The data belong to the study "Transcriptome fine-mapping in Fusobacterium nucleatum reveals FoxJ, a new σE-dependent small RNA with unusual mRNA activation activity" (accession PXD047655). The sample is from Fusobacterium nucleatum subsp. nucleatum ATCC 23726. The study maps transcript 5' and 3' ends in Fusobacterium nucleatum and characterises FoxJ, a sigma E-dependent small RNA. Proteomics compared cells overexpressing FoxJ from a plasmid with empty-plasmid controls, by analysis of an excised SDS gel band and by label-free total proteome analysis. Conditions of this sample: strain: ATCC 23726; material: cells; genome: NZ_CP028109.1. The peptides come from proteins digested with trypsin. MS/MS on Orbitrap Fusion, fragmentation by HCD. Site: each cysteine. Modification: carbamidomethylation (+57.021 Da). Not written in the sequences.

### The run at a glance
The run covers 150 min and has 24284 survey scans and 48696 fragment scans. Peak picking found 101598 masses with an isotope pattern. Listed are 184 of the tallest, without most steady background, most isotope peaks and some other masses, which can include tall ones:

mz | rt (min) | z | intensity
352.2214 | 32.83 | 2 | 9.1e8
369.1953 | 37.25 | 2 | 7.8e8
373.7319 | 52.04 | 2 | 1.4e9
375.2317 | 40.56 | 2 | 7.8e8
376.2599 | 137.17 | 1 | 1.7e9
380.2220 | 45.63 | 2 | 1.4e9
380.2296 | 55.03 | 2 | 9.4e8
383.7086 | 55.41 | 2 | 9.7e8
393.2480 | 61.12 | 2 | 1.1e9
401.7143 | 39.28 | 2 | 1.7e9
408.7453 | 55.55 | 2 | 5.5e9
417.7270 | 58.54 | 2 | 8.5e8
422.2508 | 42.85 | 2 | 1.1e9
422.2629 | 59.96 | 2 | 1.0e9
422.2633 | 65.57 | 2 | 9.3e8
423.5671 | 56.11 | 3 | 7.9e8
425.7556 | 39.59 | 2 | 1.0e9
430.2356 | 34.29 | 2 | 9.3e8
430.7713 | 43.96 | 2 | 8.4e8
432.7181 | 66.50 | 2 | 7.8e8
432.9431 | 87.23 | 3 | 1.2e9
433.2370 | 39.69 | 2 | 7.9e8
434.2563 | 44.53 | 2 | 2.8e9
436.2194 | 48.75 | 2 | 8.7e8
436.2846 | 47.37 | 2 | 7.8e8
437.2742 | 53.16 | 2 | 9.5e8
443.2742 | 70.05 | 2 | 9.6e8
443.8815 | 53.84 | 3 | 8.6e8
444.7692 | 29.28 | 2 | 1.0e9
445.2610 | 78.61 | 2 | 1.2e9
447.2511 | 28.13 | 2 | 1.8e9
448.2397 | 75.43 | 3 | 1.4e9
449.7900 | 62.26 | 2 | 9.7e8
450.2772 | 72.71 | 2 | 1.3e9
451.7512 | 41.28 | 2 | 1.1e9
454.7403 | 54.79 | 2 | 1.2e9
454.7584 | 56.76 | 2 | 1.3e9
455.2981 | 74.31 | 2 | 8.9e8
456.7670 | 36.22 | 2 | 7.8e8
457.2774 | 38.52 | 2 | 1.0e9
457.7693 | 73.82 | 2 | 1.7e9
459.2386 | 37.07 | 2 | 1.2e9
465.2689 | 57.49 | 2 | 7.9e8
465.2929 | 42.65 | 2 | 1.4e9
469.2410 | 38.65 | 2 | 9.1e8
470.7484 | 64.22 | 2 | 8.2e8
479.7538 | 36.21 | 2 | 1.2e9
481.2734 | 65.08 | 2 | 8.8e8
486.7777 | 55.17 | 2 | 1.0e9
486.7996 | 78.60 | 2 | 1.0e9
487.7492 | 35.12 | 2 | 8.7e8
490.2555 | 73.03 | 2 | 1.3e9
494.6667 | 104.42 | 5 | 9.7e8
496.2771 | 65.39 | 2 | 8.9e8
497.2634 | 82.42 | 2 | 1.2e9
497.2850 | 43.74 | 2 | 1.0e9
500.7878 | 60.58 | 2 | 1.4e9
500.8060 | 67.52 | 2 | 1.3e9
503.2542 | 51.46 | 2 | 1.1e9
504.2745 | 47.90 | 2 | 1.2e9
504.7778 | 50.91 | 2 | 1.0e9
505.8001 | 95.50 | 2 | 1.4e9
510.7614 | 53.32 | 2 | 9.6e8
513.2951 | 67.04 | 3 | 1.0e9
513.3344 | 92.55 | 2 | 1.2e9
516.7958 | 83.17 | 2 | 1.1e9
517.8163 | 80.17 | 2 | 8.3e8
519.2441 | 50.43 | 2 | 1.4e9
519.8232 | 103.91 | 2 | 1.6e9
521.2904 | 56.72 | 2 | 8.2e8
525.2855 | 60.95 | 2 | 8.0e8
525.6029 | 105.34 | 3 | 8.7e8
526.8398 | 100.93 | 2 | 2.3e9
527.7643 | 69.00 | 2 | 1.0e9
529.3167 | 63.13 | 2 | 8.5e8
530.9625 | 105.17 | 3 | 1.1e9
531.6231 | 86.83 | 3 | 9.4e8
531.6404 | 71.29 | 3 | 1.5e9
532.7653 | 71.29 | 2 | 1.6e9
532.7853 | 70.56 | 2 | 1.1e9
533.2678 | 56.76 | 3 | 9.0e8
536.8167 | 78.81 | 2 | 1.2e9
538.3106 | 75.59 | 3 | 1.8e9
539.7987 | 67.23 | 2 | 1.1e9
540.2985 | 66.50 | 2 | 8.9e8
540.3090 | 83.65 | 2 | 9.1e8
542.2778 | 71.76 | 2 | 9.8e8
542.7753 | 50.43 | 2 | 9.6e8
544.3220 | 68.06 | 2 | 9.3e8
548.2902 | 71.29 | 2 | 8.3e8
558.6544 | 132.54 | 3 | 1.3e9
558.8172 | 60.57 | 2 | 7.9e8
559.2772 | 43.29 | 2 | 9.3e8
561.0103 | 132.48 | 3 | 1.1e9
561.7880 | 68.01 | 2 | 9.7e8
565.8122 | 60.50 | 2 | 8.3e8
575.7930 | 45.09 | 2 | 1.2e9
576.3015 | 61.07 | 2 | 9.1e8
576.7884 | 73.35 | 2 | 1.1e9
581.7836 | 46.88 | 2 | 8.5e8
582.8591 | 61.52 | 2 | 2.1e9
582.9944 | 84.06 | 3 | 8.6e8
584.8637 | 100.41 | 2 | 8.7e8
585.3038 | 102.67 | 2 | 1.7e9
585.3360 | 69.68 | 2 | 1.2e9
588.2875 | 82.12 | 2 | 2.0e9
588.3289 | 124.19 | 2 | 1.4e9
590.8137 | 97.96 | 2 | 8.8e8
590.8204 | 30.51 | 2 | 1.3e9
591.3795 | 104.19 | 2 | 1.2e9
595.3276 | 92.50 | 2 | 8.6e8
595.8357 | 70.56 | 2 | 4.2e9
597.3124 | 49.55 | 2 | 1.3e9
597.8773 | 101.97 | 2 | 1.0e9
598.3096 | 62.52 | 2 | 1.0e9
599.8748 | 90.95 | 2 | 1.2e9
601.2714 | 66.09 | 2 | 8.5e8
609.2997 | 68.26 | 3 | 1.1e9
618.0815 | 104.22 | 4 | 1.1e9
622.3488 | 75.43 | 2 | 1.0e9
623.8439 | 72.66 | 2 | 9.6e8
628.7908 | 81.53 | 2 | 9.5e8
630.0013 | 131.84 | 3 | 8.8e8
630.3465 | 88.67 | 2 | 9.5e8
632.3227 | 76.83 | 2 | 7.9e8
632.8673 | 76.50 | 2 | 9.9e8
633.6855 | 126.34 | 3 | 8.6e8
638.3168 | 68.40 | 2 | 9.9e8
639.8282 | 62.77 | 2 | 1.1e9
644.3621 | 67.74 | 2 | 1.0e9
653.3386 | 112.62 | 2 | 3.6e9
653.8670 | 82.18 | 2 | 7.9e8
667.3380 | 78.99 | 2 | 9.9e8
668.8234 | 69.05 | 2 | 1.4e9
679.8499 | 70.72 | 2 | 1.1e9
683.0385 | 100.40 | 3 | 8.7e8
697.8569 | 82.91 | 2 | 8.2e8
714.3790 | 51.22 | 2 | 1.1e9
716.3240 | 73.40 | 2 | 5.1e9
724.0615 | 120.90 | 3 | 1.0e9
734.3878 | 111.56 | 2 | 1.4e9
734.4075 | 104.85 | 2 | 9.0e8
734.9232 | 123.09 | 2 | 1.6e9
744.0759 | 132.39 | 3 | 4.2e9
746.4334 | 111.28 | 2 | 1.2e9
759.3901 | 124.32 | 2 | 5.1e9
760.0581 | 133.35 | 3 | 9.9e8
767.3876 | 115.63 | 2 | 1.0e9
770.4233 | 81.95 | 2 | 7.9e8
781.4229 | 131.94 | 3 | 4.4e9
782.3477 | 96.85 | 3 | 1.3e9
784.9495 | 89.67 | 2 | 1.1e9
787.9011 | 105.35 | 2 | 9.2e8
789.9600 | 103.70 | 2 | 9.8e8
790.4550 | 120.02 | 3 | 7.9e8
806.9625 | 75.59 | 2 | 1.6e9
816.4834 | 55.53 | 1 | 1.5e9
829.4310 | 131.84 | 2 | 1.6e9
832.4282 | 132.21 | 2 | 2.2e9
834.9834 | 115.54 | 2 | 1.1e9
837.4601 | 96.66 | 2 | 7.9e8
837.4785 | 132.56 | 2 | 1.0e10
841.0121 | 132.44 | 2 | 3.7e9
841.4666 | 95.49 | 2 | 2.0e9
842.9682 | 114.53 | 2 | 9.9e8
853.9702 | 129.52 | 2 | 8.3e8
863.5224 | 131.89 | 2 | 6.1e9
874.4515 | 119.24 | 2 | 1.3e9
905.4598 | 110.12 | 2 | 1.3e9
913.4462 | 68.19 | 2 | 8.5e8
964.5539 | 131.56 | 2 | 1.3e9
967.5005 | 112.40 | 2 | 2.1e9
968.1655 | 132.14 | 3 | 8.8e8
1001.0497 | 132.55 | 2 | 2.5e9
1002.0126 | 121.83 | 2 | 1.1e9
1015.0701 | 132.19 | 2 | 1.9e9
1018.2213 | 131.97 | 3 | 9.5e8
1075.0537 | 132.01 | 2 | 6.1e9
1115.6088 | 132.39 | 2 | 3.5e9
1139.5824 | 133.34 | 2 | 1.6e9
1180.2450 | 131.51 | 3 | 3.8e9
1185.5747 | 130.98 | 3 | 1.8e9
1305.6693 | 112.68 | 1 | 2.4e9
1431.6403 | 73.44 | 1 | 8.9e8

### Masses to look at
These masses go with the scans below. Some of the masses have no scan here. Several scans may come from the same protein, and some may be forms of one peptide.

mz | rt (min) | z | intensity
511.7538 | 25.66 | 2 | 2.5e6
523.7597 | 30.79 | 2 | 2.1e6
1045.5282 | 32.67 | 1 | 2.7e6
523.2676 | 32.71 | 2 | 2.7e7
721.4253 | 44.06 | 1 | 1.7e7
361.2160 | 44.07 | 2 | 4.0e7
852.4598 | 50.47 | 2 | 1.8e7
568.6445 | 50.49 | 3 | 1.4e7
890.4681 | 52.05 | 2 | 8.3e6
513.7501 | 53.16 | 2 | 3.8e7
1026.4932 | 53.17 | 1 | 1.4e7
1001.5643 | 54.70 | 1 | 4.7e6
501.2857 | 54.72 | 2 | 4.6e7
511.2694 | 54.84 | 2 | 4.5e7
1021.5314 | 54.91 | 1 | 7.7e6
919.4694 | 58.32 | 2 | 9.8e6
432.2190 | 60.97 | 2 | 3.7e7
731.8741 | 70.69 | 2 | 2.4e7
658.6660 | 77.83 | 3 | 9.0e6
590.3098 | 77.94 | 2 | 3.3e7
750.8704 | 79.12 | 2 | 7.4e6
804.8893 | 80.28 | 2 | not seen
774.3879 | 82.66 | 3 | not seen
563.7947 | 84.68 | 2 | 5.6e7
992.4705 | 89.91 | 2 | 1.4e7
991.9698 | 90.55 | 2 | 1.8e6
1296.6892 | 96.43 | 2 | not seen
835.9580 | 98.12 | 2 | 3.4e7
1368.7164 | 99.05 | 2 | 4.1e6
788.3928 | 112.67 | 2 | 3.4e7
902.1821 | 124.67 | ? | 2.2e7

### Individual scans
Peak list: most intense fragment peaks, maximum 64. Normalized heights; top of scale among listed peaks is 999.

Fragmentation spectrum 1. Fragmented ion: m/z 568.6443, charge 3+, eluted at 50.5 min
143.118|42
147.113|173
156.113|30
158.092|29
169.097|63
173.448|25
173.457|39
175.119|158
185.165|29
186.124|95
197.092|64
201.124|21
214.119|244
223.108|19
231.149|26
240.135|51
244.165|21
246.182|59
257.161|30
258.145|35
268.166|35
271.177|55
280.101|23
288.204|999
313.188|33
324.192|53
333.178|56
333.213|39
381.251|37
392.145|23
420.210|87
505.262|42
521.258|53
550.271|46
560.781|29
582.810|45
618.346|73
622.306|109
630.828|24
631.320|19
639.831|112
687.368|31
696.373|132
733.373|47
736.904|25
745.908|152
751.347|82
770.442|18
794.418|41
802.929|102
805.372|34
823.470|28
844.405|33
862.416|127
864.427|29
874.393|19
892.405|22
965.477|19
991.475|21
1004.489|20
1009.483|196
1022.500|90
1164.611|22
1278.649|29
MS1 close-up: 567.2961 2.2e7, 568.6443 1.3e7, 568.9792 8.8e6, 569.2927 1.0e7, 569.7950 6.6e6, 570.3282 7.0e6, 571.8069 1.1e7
Rank 1: VNVINK[+14.0157]GTIETTSGEK
Match confidence: 90%
Peak identities:
147.113: y1 +K
333.178: y3 +GE
420.210: y4 +S
521.258: y5 +T
622.306: y6 +T
751.347: y7 +E
864.427: y8 +I
965.477: y9 +T
1022.500: y10 +G
1164.611: y11 +K[+14.0157]
582.810: y11++
1278.649: y12 +N
639.831: y12++
696.373: y13++ +I
745.908: y14++ +V
802.929: y15++ +N
214.119: b2 +VN
313.188: b3 +V
258.145: y2-H2O
1004.489: y10-H2O
630.828: y12-H2O++
631.320: y12-NH3++
687.368: y13-H2O++
736.904: y14-H2O++
794.418: y15-NH3++
197.092: b2-NH3
823.470: b8-NH3
186.124: a2
257.161: int. NK[+14.0157]

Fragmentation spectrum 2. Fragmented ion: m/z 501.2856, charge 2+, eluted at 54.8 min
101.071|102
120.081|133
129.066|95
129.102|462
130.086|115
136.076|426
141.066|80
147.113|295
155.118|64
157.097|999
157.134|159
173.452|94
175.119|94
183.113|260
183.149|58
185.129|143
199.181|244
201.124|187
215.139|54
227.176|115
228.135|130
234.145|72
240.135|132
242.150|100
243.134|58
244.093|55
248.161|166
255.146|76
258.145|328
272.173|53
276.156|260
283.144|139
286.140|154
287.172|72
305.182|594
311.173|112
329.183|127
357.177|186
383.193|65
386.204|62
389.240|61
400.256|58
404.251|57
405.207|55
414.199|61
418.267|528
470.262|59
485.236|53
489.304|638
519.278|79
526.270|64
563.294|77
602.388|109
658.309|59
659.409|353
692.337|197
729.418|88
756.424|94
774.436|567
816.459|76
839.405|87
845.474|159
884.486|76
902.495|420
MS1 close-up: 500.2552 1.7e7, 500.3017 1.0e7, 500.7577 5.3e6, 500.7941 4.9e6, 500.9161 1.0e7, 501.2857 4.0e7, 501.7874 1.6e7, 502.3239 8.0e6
Rank 1: VGADGIALGTK
Match confidence: 99%
Peak identities:
147.113: y1 +K
248.161: y2 +T
305.182: y3 +G
418.267: y4 +L
489.304: y5 +A
602.388: y6 +I
659.409: y7 +G
774.436: y8 +D
845.474: y9 +A
902.495: y10 +G
157.097: b2 +VG
228.135: b3 +A
130.086: y1-NH3
287.172: y3-H2O
400.256: y4-H2O
756.424: y8-H2O
884.486: y10-H2O
129.102: a2
101.071: int. GA-CO
129.066: int. GA
157.134: int. IA-CO
185.129: int. IA
242.150: int. GIA
244.093: int. GAD
286.140: int. DGI
357.177: int. ADGI

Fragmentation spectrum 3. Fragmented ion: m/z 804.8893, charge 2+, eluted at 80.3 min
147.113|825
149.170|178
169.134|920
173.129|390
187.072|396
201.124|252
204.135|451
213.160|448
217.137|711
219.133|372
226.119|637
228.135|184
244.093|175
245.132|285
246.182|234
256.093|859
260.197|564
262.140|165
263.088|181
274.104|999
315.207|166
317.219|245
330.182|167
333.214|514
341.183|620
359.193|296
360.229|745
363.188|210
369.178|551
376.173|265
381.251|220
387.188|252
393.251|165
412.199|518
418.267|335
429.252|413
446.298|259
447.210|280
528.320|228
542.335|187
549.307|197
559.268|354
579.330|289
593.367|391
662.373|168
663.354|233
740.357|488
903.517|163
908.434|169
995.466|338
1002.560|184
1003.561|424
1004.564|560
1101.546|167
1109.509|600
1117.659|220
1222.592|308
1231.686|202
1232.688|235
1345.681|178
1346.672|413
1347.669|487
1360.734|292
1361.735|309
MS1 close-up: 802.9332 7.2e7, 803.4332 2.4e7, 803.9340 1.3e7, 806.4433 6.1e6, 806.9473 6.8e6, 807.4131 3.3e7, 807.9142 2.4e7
Rank 1: ADSIINSNMNMTLGK
Match confidence: 99%
Peak identities:
147.113: y1 +K
204.135: y2 +G
317.219: y3 +L
418.267: y4 +T
549.307: y5 +M
663.354: y6 +N
908.434: y8 +NM
995.466: y9 +S
1109.509: y10 +N
1222.592: y11 +I
187.072: b2 +AD
274.104: b3 +S
387.188: b4 +I
256.093: b3-H2O
369.178: b4-H2O
359.193: a4

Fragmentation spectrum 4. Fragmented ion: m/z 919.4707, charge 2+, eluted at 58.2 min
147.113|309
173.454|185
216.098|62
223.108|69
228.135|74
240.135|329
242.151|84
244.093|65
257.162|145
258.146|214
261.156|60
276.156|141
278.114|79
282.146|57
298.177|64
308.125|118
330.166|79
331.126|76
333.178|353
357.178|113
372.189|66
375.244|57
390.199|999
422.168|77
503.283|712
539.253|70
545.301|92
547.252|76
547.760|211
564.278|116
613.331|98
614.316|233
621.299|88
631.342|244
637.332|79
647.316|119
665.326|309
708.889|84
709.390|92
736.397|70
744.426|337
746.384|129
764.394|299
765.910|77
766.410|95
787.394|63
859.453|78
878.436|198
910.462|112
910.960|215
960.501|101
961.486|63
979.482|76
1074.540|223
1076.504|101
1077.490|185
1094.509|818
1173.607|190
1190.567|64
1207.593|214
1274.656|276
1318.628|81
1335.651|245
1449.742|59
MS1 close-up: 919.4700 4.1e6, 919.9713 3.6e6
Rank 1: SGYNK[+14.0157]TVNTDIQLGGEK
Match confidence: 90%
Peak identities:
147.113: y1 +K
276.156: y2 +E
333.178: y3 +G
390.199: y4 +G
503.283: y5 +L
631.342: y6 +Q
744.426: y7 +I
859.453: y8 +D
960.501: y9 +T
1074.540: y10 +N
1173.607: y11 +V
1274.656: y12 +T
708.889: y13++ +K[+14.0157]
765.910: y14++ +N
308.125: b3 +SGY
422.168: b4 +N
564.278: b5 +K[+14.0157]
665.326: b6 +T
764.394: b7 +V
878.436: b8 +N
979.482: b9 +T
1094.509: b10 +D
547.760: b10++
1207.593: b11 +I
1335.651: b12 +Q
258.146: y2-H2O
372.189: y4-H2O
613.331: y6-H2O
614.316: y6-NH3
547.252: b5-NH3
647.316: b6-H2O
746.384: b7-H2O
1076.504: b10-H2O
1077.490: b10-NH3
1190.567: b11-NH3
1318.628: b12-NH3
637.332: a6
736.397: a7
910.462: prec-H2O++
910.960: prec-NH3++
216.098: int. NT
228.135: int. LGG
242.151: int. IQ
244.093: int. GGE
257.162: int. NK[+14.0157]
278.114: int. YN
330.166: int. TDI
331.126: int. NTD
357.178: int. DIQ
709.390: y13++ isotope
766.410: y14++ isotope

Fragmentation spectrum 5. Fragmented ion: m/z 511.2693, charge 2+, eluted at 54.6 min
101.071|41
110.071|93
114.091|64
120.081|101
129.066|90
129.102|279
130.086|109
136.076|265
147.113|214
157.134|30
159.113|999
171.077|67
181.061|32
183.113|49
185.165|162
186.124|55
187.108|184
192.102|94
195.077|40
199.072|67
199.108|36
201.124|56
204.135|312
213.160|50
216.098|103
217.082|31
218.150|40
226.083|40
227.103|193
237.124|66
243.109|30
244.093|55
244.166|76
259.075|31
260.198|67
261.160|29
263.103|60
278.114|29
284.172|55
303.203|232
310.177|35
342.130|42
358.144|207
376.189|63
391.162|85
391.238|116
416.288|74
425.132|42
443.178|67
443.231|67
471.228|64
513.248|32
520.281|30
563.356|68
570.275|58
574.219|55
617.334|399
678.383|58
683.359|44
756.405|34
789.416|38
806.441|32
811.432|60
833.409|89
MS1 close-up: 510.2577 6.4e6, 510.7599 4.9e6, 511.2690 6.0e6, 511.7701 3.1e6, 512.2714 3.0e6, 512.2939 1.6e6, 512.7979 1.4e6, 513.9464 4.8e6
Rank 1: TNQDFIVGK
Match confidence: 99%
Peak identities:
147.113: y1 +K
204.135: y2 +G
303.203: y3 +V
416.288: y4 +I
563.356: y5 +F
678.383: y6 +D
806.441: y7 +Q
216.098: b2 +TN
129.102: y1-H2O
130.086: y1-NH3
186.124: y2-H2O
187.108: y2-NH3
789.416: y7-NH3
199.072: b2-NH3
376.189: int. DFI
391.162: int. QDF
101.071: immonium Q
120.081: immonium F
Probable second peptide in the scan: SVTDPEMLK [z=2] - y2 260.198, y3 391.238, y4 520.281, y5 617.334, y7 833.409

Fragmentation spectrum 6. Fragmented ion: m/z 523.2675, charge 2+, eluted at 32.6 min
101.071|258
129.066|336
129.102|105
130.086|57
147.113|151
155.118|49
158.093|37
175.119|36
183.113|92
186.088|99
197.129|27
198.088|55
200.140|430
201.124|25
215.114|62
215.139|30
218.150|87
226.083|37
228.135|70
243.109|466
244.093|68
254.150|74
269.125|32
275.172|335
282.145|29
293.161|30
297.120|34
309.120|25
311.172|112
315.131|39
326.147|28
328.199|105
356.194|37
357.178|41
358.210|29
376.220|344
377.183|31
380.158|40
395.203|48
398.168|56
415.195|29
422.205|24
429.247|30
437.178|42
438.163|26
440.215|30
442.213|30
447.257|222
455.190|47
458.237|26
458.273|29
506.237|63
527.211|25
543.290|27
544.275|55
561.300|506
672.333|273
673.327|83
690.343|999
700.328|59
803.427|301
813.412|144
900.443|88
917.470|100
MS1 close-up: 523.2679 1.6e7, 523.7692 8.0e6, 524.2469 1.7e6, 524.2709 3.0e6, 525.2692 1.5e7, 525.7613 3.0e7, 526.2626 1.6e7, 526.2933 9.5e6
Rank 1: GANIENATGAK
Match confidence: 99%
Peak identities:
147.113: y1 +K
218.150: y2 +A
275.172: y3 +G
376.220: y4 +T
447.257: y5 +A
561.300: y6 +N
690.343: y7 +E
803.427: y8 +I
917.470: y9 +N
129.066: b2 +GA
243.109: b3 +N
356.194: b4 +I
129.102: y1-H2O
130.086: y1-NH3
200.140: y2-H2O
201.124: y2-NH3
358.210: y4-H2O
429.247: y5-H2O
543.290: y6-H2O
544.275: y6-NH3
672.333: y7-H2O
900.443: y9-NH3
226.083: b3-NH3
101.071: a2
215.114: a3
328.199: a4
158.093: int. AN-CO
186.088: int. AN
228.135: int. NI
244.093: int. EN
297.120: int. ENA-H2O
315.131: int. ENA
357.178: int. NIE

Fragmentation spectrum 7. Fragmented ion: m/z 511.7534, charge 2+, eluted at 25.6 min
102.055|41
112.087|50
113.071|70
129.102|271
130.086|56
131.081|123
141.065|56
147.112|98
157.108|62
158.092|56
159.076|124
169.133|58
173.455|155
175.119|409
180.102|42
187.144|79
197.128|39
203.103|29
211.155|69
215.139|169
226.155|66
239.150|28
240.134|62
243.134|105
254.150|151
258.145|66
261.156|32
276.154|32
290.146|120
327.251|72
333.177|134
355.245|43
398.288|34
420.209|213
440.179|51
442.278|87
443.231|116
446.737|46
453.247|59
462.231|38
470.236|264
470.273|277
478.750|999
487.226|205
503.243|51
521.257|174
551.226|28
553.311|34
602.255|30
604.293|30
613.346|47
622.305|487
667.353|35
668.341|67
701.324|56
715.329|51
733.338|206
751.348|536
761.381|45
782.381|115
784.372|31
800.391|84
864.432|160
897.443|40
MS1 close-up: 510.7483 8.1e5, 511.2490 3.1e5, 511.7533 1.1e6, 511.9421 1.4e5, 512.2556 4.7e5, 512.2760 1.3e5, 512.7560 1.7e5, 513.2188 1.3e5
Compared with scan 1, the neutral mass is about 681.42 Da lighter. The peaks in common include that scan's y1, y3, y4, y5, y6, y7 and y8.
Rank 1: GTIETTSGEK
Match confidence: 99%
Peak identities:
147.112: y1 +K
276.154: y2 +E
333.177: y3 +G
420.209: y4 +S
521.257: y5 +T
622.305: y6 +T
751.348: y7 +E
864.432: y8 +I
159.076: b2 +GT
129.102: y1-H2O
130.086: y1-NH3
258.145: y2-H2O
604.293: y6-H2O
733.338: y7-H2O
141.065: b2-H2O
254.150: b3-H2O
131.081: a2
503.243: prec-NH3++
102.055: immonium E

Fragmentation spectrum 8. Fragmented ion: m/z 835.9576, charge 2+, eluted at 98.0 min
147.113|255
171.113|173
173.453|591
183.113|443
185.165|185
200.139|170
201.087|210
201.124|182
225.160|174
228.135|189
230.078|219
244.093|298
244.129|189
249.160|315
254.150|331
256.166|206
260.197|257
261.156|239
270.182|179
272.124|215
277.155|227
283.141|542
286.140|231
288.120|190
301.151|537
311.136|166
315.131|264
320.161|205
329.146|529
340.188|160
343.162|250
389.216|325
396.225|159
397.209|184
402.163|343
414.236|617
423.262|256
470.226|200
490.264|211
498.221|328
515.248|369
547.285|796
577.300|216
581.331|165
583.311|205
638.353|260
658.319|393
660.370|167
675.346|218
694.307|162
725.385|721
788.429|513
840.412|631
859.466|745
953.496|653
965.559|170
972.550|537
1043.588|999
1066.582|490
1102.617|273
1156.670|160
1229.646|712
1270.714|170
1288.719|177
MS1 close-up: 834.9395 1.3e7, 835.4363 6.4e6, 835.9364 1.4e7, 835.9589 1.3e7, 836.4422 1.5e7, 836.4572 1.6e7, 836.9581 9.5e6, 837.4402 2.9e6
Rank 1: ISAENIALALQGTGANK
Match confidence: 99%
Peak identities:
147.113: y1 +K
261.156: y2 +N
389.216: y4 +GA
490.264: y5 +T
547.285: y6 +G
675.346: y7 +Q
788.429: y8 +L
859.466: y9 +A
972.550: y10 +L
1043.588: y11 +A
1156.670: y12 +I
1270.714: y13 +N
201.124: b2 +IS
515.248: b5 +AEN
244.129: y2-NH3
658.319: y7-NH3
183.113: b2-H2O
254.150: b3-H2O
498.221: b5-NH3
256.166: int. ALA
288.120: int. SAE
315.131: int. AEN
402.163: int. SAEN
Probable second peptide in the scan: IGDGVYLLDSGGTYLK [z=2] - b2 171.113, y2 260.197, b3 286.140, b4 343.162, y3 423.262, y5 581.331, y6 638.353, y7 725.385, y8 840.412, y9 953.496, y10 1066.582, y11 1229.646

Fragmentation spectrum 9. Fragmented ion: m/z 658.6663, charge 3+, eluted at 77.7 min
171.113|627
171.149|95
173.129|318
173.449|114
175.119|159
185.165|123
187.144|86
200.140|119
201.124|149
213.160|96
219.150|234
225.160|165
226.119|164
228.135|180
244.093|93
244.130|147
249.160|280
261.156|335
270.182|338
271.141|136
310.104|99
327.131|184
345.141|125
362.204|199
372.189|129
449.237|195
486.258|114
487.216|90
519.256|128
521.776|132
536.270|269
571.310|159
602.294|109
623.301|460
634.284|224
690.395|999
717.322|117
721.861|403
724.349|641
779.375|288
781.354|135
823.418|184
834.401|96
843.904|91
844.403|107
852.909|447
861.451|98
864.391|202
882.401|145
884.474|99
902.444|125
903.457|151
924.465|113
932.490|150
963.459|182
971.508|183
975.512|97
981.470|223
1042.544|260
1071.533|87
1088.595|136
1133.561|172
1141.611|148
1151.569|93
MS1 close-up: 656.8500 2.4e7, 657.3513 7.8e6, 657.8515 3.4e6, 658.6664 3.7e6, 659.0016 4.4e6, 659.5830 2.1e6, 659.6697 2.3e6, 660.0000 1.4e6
Rank 1: GLVFDGGK[+14.0157]DFTVTSSSTNK
Match confidence: 75%
Alternative assignments: GLVFDGGKD[+14.0157]FTVTSSSTNK (confidence 10%); none of these (confidence 15%)
The fragments leave the site open.
Peak identities under the best match:
261.156: y2 +NK
362.204: y3 +T
449.237: y4 +S
536.270: y5 +S
623.301: y6 +S
724.349: y7 +T
823.418: y8 +V
924.465: y9 +T
1071.533: y10 +F
721.861: y14++
779.375: y15++ +D
852.909: y16++ +F
902.444: y17++ +V
171.113: b2 +GL
270.182: b3 +V
903.457: b9
1151.569: b11 +FT
244.130: y2-NH3
843.904: y16-H2O++
844.403: y16-NH3++
1133.561: b11-H2O
173.129: int. TV-CO
185.165: int. LV-CO
200.140: int. GK[+14.0157]
201.124: int. TV
213.160: int. LV
372.189: int. DGGK[+14.0157]

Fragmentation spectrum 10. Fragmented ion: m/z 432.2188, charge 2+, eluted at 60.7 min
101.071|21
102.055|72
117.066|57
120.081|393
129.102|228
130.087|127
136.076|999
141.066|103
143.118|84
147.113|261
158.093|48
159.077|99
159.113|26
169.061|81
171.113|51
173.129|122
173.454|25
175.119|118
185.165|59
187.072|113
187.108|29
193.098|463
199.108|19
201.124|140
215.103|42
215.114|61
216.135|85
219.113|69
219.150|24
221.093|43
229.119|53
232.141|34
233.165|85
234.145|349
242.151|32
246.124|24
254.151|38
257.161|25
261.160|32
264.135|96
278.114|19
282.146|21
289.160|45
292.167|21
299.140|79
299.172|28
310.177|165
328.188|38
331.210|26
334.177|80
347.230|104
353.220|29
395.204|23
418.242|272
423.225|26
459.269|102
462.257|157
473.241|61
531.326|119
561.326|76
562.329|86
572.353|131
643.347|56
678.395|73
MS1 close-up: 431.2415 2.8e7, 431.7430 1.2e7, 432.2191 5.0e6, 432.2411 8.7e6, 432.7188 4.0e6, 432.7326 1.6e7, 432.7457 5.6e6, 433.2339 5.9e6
Rank 1: GYGLYYK
Match confidence: 50%
Alternative assignments: GYGIYYK (confidence 50%)
Mass alone cannot separate the I and L versions.
Peak identities under the best match:
147.113: y1 +K
310.177: y2 +Y
473.241: y3 +Y
643.347: y5 +GL
221.093: b2 +GY
278.114: b3 +G
129.102: y1-H2O
130.087: y1-NH3
292.167: y2-H2O
193.098: a2
334.177: int. YGL
136.076: immonium Y

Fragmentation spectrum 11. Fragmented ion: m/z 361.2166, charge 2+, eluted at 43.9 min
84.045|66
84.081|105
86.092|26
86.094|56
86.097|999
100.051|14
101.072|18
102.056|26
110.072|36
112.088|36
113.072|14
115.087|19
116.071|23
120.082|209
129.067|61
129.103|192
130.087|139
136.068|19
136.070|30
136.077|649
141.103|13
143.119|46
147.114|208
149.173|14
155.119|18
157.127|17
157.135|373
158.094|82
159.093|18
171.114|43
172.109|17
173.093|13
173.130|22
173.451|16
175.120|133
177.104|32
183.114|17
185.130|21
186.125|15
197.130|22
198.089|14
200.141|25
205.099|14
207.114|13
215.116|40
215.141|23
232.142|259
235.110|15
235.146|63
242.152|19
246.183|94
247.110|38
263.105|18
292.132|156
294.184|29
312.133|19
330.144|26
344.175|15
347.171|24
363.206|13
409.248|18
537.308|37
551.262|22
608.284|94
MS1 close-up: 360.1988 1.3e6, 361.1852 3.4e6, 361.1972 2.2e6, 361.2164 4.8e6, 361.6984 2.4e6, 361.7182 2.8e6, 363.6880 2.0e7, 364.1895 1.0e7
Rank 1: AIGAYVK
Match confidence: 95%
Peak identities:
147.114: y1 +K
246.183: y2 +V
409.248: y3 +Y
537.308: y5 +GA
185.130: b2 +AI
242.152: b3 +G
129.103: y1-H2O
130.087: y1-NH3
157.135: a2
101.072: int. GA-CO
129.067: int. GA
143.119: int. IG-CO
171.114: int. IG
207.114: int. AY-CO
235.110: int. AY
292.132: int. GAY
84.081: immonium K-NH3
86.097: immonium L/I
136.077: immonium Y

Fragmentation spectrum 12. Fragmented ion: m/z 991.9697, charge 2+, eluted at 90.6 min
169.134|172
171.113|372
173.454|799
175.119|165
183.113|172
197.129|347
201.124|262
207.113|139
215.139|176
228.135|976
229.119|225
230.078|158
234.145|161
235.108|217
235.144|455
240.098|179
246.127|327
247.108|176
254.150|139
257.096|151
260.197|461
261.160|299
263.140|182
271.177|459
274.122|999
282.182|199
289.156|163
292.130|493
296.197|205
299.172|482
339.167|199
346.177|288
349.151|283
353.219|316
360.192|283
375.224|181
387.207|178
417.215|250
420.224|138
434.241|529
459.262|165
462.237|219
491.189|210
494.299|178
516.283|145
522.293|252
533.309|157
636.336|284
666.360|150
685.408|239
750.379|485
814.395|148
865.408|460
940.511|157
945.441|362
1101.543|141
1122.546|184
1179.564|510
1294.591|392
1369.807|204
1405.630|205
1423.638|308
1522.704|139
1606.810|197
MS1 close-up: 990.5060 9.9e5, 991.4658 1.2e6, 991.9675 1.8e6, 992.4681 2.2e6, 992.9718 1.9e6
Rank 1: GLGAYVENGGSIDNNFDIK
Match confidence: 90%
Peak identities:
260.197: y2 +IK
375.224: y3 +D
522.293: y4 +F
636.336: y5 +N
750.379: y6 +N
865.408: y7 +D
1122.546: y10 +GSI
1179.564: y11 +G
171.113: b2 +GL
228.135: b3 +G
299.172: b4 +A
462.237: b5 +Y
1405.630: y13-NH3
271.177: a4
434.241: a5
292.130: int. GAY
491.189: int. DNNF

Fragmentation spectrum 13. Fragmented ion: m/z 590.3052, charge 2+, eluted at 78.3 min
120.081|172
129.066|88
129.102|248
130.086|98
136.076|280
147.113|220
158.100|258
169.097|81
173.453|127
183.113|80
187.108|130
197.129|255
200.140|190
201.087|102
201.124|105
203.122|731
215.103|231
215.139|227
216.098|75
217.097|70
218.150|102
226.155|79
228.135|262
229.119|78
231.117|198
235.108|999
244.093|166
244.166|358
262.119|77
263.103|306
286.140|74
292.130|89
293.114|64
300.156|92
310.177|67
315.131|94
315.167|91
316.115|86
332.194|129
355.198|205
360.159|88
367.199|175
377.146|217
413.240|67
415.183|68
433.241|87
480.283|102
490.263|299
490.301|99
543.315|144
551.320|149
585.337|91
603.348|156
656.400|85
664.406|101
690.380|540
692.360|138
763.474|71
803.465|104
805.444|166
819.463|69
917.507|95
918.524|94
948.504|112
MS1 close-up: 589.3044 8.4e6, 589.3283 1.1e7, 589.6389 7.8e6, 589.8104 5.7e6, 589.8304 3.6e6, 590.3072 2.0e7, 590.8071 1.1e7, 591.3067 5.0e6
Rank 1: DFNISLGTNAK
Match confidence: 99%
Peak identities:
147.113: y1 +K
218.150: y2 +A
332.194: y3 +N
433.241: y4 +T
490.263: y5 +G
603.348: y6 +L
690.380: y7 +S
803.465: y8 +I
917.507: y9 +N
263.103: b2 +DF
377.146: b3 +N
129.102: y1-H2O
130.086: y1-NH3
200.140: y2-H2O
201.124: y2-NH3
315.167: y3-NH3
585.337: y6-H2O
235.108: a2
120.081: immonium F
Probable second peptide in the scan: VDAEVIAIGYK [z=2] - b2 215.103, b3 286.140, y2 310.177, y3 367.199, b4 415.183, y4 480.283, y5 551.320, y6 664.406, y7 763.474

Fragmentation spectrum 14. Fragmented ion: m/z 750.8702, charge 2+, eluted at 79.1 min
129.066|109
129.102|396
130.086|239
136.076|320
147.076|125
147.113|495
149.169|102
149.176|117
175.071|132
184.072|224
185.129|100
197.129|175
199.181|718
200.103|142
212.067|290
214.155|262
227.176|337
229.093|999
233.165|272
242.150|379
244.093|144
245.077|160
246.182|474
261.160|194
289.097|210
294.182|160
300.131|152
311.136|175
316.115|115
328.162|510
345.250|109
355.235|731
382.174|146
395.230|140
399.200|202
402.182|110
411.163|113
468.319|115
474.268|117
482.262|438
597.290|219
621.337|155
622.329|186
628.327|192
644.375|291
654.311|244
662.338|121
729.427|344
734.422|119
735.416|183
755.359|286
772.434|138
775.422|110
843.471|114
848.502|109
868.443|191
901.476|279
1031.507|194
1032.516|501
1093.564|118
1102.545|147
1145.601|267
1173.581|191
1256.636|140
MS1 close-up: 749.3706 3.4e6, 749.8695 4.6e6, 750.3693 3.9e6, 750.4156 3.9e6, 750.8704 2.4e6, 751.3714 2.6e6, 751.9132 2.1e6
Rank 1: NNVAAYITGN[+0.9840]STFK
Match confidence: 99%
Peak identities:
147.113: y1 +K
294.182: y2 +F
395.230: y3 +T
482.262: y4 +S
597.290: y5 +N[+0.9840]
654.311: y6 +G
755.359: y7 +T
868.443: y8 +I
1031.507: y9 +Y
1102.545: y10 +A
1173.581: y11 +A
229.093: b2 +NN
328.162: b3 +V
399.200: b4 +A
129.102: y1-H2O
130.086: y1-NH3
212.067: b2-NH3
311.136: b3-NH3
382.174: b4-NH3
242.150: int. VAA
136.076: immonium Y

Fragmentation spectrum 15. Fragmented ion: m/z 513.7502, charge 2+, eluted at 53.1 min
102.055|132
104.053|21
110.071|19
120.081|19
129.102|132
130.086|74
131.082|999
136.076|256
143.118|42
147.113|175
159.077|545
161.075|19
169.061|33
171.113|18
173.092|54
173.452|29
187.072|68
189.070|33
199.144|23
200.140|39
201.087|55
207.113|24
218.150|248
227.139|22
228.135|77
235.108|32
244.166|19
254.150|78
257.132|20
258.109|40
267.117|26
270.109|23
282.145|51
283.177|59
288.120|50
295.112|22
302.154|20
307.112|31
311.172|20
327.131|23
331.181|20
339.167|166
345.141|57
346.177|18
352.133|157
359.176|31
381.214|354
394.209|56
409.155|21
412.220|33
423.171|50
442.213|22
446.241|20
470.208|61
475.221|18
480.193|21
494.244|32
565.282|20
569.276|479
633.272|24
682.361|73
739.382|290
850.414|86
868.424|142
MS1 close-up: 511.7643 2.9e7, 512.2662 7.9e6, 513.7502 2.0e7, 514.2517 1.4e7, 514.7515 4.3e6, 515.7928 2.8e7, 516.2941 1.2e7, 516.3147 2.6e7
Rank 1: SAEGIGMYAK
Match confidence: 99%
Peak identities:
147.113: y1 +K
218.150: y2 +A
381.214: y3 +Y
569.276: y5 +GM
682.361: y6 +I
739.382: y7 +G
868.424: y8 +E
159.077: b2 +SA
288.120: b3 +E
345.141: b4 +G
129.102: y1-H2O
130.086: y1-NH3
200.140: y2-H2O
494.244: y4-H2O
850.414: y8-H2O
270.109: b3-H2O
327.131: b4-H2O
131.082: a2
143.118: int. GI-CO
161.075: int. GM-CO
169.061: int. EG-H2O
171.113: int. GI
173.092: int. AE-CO
187.072: int. EG
189.070: int. GM
201.087: int. AE
207.113: int. YA-CO
228.135: int. GIG
235.108: int. YA
258.109: int. AEG
267.117: int. MY-CO
295.112: int. MY
302.154: int. IGM
352.133: int. GMY
359.176: int. GIGM
423.171: int. GMYA
102.055: immonium E
104.053: immonium M
136.076: immonium Y

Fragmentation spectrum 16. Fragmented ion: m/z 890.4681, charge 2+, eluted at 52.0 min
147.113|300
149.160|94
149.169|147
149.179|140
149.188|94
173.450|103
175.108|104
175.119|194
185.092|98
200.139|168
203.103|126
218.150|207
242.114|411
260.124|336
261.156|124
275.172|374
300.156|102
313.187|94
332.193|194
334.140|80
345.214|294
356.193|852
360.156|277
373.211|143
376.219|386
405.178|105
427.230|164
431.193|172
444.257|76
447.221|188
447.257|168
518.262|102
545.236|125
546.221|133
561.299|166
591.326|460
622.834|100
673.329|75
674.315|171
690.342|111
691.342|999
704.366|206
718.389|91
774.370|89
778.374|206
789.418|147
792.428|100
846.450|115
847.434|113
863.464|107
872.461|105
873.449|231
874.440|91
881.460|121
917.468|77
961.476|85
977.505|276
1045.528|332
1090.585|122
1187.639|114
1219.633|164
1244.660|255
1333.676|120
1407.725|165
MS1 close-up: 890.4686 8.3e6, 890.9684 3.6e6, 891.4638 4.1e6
Relative to scan 6, the neutral mass is about 734.40 Da heavier. Shared peaks include scan 6's y1, y2, y3, y4, y5, y6, y7 and y9. Shifted by that mass: scan 6's b2 to 863.464 (b9 here), b3 to 977.505 (b10 here), b4 to 1090.585 (b11 here).
Rank 1: TTGIYGK[+14.0157]GANIENATGAK
Match confidence: 90%
Peak identities:
147.113: y1 +K
218.150: y2 +A
275.172: y3 +G
376.219: y4 +T
447.257: y5 +A
561.299: y6 +N
690.342: y7 +E
917.468: y9 +NI
1045.528: y11 +GA
1187.639: y12 +K[+14.0157]
1244.660: y13 +G
622.834: y13++
1407.725: y14 +Y
704.366: y14++
789.418: y16++ +GI
203.103: b2 +TT
260.124: b3 +G
373.211: b4 +I
792.428: b8
863.464: b9 +A
977.505: b10 +N
1090.585: b11 +I
1219.633: b12 +E
1333.676: b13 +N
200.139: y2-H2O
185.092: b2-H2O
242.114: b3-H2O
518.262: b5-H2O
175.108: a2
345.214: a4
881.460: prec-H2O++
356.193: int. GANI

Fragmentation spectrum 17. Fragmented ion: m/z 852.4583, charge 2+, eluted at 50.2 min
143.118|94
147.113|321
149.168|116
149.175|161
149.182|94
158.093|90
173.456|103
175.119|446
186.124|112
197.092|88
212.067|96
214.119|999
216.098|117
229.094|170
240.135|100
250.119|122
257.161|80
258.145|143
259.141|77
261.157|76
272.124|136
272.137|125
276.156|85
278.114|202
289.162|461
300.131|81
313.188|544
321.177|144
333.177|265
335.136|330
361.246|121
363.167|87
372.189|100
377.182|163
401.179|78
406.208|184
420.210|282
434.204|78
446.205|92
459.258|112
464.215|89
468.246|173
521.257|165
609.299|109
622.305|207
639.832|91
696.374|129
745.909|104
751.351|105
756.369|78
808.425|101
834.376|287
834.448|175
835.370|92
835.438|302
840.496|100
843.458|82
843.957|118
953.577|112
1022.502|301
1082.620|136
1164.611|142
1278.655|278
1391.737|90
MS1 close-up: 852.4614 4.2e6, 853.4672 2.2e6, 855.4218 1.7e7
Same neutral mass as scan 1, at another charge and at about the same time. Recurring here: that scan's y6, y7, y10, y11, y12, y12++, y13++ and y14++.
Rank 1: VNVINK[+14.0157]GTIETTSGEK
Match confidence: 90%
Peak identities:
147.113: y1 +K
276.156: y2 +E
333.177: y3 +G
420.210: y4 +S
521.257: y5 +T
622.305: y6 +T
751.351: y7 +E
1022.502: y10 +GTI
1164.611: y11 +K[+14.0157]
1278.655: y12 +N
639.832: y12++
1391.737: y13 +I
696.374: y13++
745.909: y14++ +V
214.119: b2 +VN
313.188: b3 +V
840.496: b8
953.577: b9 +I
1082.620: b10 +E
258.145: y2-H2O
197.092: b2-NH3
186.124: a2
843.458: prec-H2O++
843.957: prec-NH3++
257.161: int. NK[+14.0157]

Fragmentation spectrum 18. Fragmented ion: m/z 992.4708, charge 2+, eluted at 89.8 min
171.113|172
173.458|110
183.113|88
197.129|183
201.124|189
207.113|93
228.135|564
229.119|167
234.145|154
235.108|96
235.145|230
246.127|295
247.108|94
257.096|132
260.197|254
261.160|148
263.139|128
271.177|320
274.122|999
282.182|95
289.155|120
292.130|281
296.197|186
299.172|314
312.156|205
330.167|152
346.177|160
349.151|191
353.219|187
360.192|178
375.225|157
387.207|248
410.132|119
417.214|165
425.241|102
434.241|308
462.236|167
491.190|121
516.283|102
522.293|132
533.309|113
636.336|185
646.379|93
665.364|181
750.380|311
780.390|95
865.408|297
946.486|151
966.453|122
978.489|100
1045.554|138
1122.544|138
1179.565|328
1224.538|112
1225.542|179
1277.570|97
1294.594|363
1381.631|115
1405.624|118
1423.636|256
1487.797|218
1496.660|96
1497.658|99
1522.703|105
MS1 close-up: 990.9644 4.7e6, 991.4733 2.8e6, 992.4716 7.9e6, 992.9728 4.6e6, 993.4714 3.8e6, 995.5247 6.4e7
Relative to scan 12, the neutral mass is about 1.00 Da heavier. Shared peaks include scan 12's y2, y3, y4, y5, y6, y7, y10 and y11.
Rank 1: GLGAYVEN[+0.9840]GGSIDNNFDIK
Match confidence: 99%
Peak identities:
260.197: y2 +IK
375.225: y3 +D
522.293: y4 +F
636.336: y5 +N
750.380: y6 +N
865.408: y7 +D
978.489: y8 +I
1122.544: y10 +GS
1179.565: y11 +G
1294.594: y12 +N[+0.9840]
1423.636: y13 +E
1522.703: y14 +V
171.113: b2 +GL
228.135: b3 +G
299.172: b4 +A
462.236: b5 +Y
1277.570: y12-NH3
1405.624: y13-H2O
271.177: a4
434.241: a5
292.130: int. GAY
491.190: int. DNNF

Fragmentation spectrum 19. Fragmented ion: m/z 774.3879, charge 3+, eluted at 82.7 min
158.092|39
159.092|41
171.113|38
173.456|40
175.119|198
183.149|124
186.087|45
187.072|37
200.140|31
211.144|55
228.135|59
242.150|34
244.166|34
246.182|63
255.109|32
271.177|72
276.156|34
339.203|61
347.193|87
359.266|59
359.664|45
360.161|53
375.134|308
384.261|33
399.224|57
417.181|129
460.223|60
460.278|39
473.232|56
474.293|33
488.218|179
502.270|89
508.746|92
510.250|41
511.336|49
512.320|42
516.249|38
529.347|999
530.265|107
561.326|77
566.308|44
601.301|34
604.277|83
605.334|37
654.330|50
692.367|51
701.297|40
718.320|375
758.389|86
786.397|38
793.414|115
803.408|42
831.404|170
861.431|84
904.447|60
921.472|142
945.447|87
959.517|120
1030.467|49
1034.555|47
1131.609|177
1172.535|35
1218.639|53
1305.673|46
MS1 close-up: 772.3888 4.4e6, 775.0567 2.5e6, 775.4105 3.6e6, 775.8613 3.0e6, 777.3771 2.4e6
Rank 1: none found

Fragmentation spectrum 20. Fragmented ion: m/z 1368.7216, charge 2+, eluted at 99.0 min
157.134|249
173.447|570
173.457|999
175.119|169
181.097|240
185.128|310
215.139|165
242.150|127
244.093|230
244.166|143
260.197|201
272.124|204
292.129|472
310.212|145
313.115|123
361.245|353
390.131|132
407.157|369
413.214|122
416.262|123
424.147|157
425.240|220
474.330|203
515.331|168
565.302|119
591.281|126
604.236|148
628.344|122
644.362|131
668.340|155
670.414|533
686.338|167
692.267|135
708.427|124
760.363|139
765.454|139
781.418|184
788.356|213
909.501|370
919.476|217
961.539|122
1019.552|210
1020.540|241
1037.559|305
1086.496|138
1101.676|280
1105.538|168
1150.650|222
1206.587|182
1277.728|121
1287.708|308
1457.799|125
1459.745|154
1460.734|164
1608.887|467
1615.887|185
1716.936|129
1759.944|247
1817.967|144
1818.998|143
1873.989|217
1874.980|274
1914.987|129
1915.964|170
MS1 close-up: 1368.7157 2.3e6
Rank 1: AIYQDGGTITTGTGLHIQGSGSFLTLK
Match confidence: 99%
Peak identities:
260.197: y2 +LK
361.245: y3 +T
474.330: y4 +L
708.427: y6 +SF
765.454: y7 +G
909.501: y9 +GS
1037.559: y10 +Q
1150.650: y11 +I
1287.708: y12 +H
1457.799: y14 +GL
1615.887: y16 +GT
1716.936: y17 +T
1817.967: y18 +T
185.128: b2 +AI
591.281: b5 +YQD
1019.552: y10-H2O
1020.540: y10-NH3
788.356: b8-H2O
157.134: a2
292.129: int. GSF
407.157: int. YQD

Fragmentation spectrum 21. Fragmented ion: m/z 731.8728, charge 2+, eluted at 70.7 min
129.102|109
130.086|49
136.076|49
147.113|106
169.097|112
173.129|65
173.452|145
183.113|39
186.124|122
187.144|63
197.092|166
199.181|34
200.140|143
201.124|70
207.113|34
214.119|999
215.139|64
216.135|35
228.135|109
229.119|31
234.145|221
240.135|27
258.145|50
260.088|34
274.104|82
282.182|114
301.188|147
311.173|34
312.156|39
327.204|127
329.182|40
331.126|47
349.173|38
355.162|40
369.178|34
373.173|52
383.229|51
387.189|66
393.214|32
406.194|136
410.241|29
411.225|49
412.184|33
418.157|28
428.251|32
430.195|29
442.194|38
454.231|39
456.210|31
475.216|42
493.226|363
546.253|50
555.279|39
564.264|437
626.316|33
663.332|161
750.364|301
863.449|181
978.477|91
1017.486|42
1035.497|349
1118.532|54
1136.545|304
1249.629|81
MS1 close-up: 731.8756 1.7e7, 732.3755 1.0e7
Rank 1: VNLTGDLSVASGDSK
Match confidence: 99%
Peak identities:
147.113: y1 +K
234.145: y2 +S
349.173: y3 +D
406.194: y4 +G
493.226: y5 +S
564.264: y6 +A
663.332: y7 +V
750.364: y8 +S
863.449: y9 +L
978.477: y10 +D
1035.497: y11 +G
1136.545: y12 +T
1249.629: y13 +L
214.119: b2 +VN
327.204: b3 +L
428.251: b4 +T
129.102: y1-H2O
130.086: y1-NH3
216.135: y2-H2O
475.216: y5-H2O
546.253: y6-H2O
1017.486: y11-H2O
1118.532: y12-H2O
197.092: b2-NH3
410.241: b4-H2O
411.225: b4-NH3
186.124: a2
173.129: int. LS-CO
183.113: int. LS-H2O
187.144: int. LT-CO
200.140: int. NL-CO
201.124: int. LS
215.139: int. LT
228.135: int. NL
229.119: int. DL
240.135: int. SVA-H2O
258.145: int. SVA
260.088: int. SGD
274.104: int. TGD
311.173: int. NLT-H2O
329.182: int. NLT
331.126: int. ASGD
373.173: int. GDLS
387.189: int. LTGD

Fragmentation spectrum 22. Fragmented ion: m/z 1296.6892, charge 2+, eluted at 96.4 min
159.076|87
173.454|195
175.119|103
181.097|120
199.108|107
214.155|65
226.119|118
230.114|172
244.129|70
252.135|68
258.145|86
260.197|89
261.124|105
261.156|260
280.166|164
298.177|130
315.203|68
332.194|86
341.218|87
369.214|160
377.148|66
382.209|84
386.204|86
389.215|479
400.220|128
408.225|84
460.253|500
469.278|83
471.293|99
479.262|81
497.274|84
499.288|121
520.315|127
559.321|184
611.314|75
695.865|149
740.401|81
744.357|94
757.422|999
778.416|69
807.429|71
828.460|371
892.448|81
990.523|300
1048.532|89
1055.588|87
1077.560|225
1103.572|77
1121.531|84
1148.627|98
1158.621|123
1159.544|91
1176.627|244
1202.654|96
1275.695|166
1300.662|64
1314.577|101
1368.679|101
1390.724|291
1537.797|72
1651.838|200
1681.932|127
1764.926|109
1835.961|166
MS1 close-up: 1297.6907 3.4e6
Rank 1: TGAIGVYAK[+14.0157]DSVVDFNIAPTVAGANK
Match confidence: 75%
Alternative assignments: TGAIGVYAKD[+14.0157]SVVDFNIAPTVAGANK (confidence 10%); none of these (confidence 15%)
The fragments leave the site open.
Peak identities under the best match:
261.156: y2 +NK
332.194: y3 +A
389.215: y4 +G
460.253: y5 +A
559.321: y6 +V
757.422: y8 +PT
828.460: y9 +A
1055.588: y11 +NI
1202.654: y12 +F
159.076: b2 +TG
230.114: b3 +A
400.220: b5 +IG
499.288: b6 +V
990.523: b10
1077.560: b11 +S
1176.627: b12 +V
1275.695: b13 +V
1390.724: b14 +D
695.865: b14++
1537.797: b15 +F
1651.838: b16 +N
1764.926: b17 +I
1835.961: b18 +A
244.129: y2-NH3
740.401: y8-NH3
1300.662: y13-NH3
382.209: b5-H2O
1158.621: b12-H2O
471.293: a6
1148.627: a12
181.097: int. PT-H2O
199.108: int. PT
214.155: int. AK[+14.0157]
258.145: int. K[+14.0157]D
280.166: int. PTV-H2O
298.177: int. PTV
341.218: int. AIGV
369.214: int. APTV
377.148: int. DFN
497.274: int. PTVAGA

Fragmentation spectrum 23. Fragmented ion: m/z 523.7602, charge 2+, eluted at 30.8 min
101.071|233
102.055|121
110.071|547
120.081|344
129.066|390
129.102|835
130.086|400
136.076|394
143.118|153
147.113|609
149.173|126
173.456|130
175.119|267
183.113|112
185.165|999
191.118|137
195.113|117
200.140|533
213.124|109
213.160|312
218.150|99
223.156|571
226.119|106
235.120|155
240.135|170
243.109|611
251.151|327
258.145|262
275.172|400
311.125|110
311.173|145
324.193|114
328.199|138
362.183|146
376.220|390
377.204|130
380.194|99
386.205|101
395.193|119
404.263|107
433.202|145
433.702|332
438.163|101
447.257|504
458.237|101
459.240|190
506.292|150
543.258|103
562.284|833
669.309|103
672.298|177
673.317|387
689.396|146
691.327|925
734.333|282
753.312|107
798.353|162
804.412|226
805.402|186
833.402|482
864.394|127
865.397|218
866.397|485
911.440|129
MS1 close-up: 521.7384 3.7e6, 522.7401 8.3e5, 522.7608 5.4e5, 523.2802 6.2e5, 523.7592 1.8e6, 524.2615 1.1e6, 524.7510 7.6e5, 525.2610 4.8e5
Relative to scan 6, the neutral mass is about 0.99 Da heavier. Shared peaks include that scan's b2, b3, y1, y2, y3, y4 and y5. Moved by the same mass: scan 6's y6 to 562.284, y7 to 691.327, y8 to 804.412.
Rank 1: GANIEN[+0.9840]ATGAK
Match confidence: 99%
Peak identities:
147.113: y1 +K
218.150: y2 +A
275.172: y3 +G
376.220: y4 +T
447.257: y5 +A
562.284: y6 +N[+0.9840]
691.327: y7 +E
804.412: y8 +I
129.066: b2 +GA
243.109: b3 +N
129.102: y1-H2O
130.086: y1-NH3
200.140: y2-H2O
258.145: y3-NH3
673.317: y7-H2O
101.071: a2
102.055: immonium E

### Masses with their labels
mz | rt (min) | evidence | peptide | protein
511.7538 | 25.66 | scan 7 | GTIETTSGEK | Outer membrane autotransporter barrel domain protein (D5REK4)
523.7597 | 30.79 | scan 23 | GANIEN[+0.9840]ATGAK | Outer membrane autotransporter barrel domain protein (D5REK4)
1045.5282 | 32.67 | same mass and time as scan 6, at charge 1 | GANIENATGAK | Outer membrane autotransporter barrel domain protein (D5REK4)
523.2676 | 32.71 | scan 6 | GANIENATGAK | Outer membrane autotransporter barrel domain protein (D5REK4)
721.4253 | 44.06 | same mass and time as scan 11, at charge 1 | AIGAYVK | Outer membrane autotransporter barrel domain protein (D5REK4)
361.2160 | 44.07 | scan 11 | AIGAYVK | Outer membrane autotransporter barrel domain protein (D5REK4)
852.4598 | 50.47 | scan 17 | VNVINK[+14.0157]GTIETTSGEK | Outer membrane autotransporter barrel domain protein (D5REK4)
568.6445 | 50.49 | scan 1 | VNVINK[+14.0157]GTIETTSGEK | Outer membrane autotransporter barrel domain protein (D5REK4)
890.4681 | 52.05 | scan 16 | TTGIYGK[+14.0157]GANIENATGAK | Outer membrane autotransporter barrel domain protein (D5REK4)
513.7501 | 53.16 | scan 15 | SAEGIGMYAK | Outer membrane autotransporter barrel domain protein (D5REK4)
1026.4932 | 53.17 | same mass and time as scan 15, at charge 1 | SAEGIGMYAK | Outer membrane autotransporter barrel domain protein (D5REK4)
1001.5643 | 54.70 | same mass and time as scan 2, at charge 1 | VGADGIALGTK | Outer membrane autotransporter barrel domain protein (D5REK4) (or a close relative)
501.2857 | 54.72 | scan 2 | VGADGIALGTK | Outer membrane autotransporter barrel domain protein (D5REK4) (or a close relative)
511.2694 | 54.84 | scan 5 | TNQDFIVGK | Outer membrane autotransporter barrel domain protein (D5REK4)
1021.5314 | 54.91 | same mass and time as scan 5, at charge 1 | TNQDFIVGK | Outer membrane autotransporter barrel domain protein (D5REK4)
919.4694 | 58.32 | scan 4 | SGYNK[+14.0157]TVNTDIQLGGEK | Outer membrane autotransporter barrel domain protein (D5REK4)
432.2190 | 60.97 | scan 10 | GYGLYYK (I or L uncertain) | Outer membrane autotransporter barrel domain protein (D5REK4)
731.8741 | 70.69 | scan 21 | VNLTGDLSVASGDSK | Outer membrane autotransporter barrel domain protein (D5REK4)
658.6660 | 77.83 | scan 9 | GLVFDGGK[+14.0157]DFTVTSSSTNK (site uncertain) | Outer membrane autotransporter barrel domain protein (D5REK4)
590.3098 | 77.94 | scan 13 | DFNISLGTNAK | Outer membrane autotransporter barrel domain protein (D5REK4)
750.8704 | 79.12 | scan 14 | NNVAAYITGN[+0.9840]STFK | Outer membrane autotransporter barrel domain protein (D5REK4)
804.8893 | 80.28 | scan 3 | ADSIINSNMNMTLGK | Outer membrane autotransporter barrel domain protein (D5REK4)
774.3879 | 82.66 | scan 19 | unassigned | -
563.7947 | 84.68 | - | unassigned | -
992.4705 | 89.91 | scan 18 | GLGAYVEN[+0.9840]GGSIDNNFDIK | Outer membrane autotransporter barrel domain protein (D5REK4)
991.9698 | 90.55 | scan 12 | GLGAYVENGGSIDNNFDIK | Outer membrane autotransporter barrel domain protein (D5REK4)
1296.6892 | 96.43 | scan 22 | TGAIGVYAK[+14.0157]DSVVDFNIAPTVAGANK (site uncertain) | Outer membrane autotransporter barrel domain protein (D5REK4)
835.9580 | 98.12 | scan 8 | ISAENIALALQGTGANK | Outer membrane autotransporter barrel domain protein (D5REK4)
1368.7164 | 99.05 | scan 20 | AIYQDGGTITTGTGLHIQGSGSFLTLK | Outer membrane autotransporter barrel domain protein (D5REK4)
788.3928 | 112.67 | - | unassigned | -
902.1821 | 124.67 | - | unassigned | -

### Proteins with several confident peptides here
- Scans 1, 2, 3, 4, 5, 6, 7, 8, 9, 10, 11, 12, 13, 14, 15, 16, 17, 18, 20, 21, 22 and 23: 19 peptides of Outer membrane autotransporter barrel domain protein (HMPREF0397_1639, D5REK4). These scans cover residues 1654-1667, 1776-1782, 1794-1810, 1822-1847, 1906-1922, 2002-2028, 2092-2125, 2171-2179, 2203-2232, 2317-2327, 2346-2364, 2367-2376, 2555-2569, 2760-2766 and 2771-2785 of its 3461 residues. 1 of the peptides could also come from a close relative.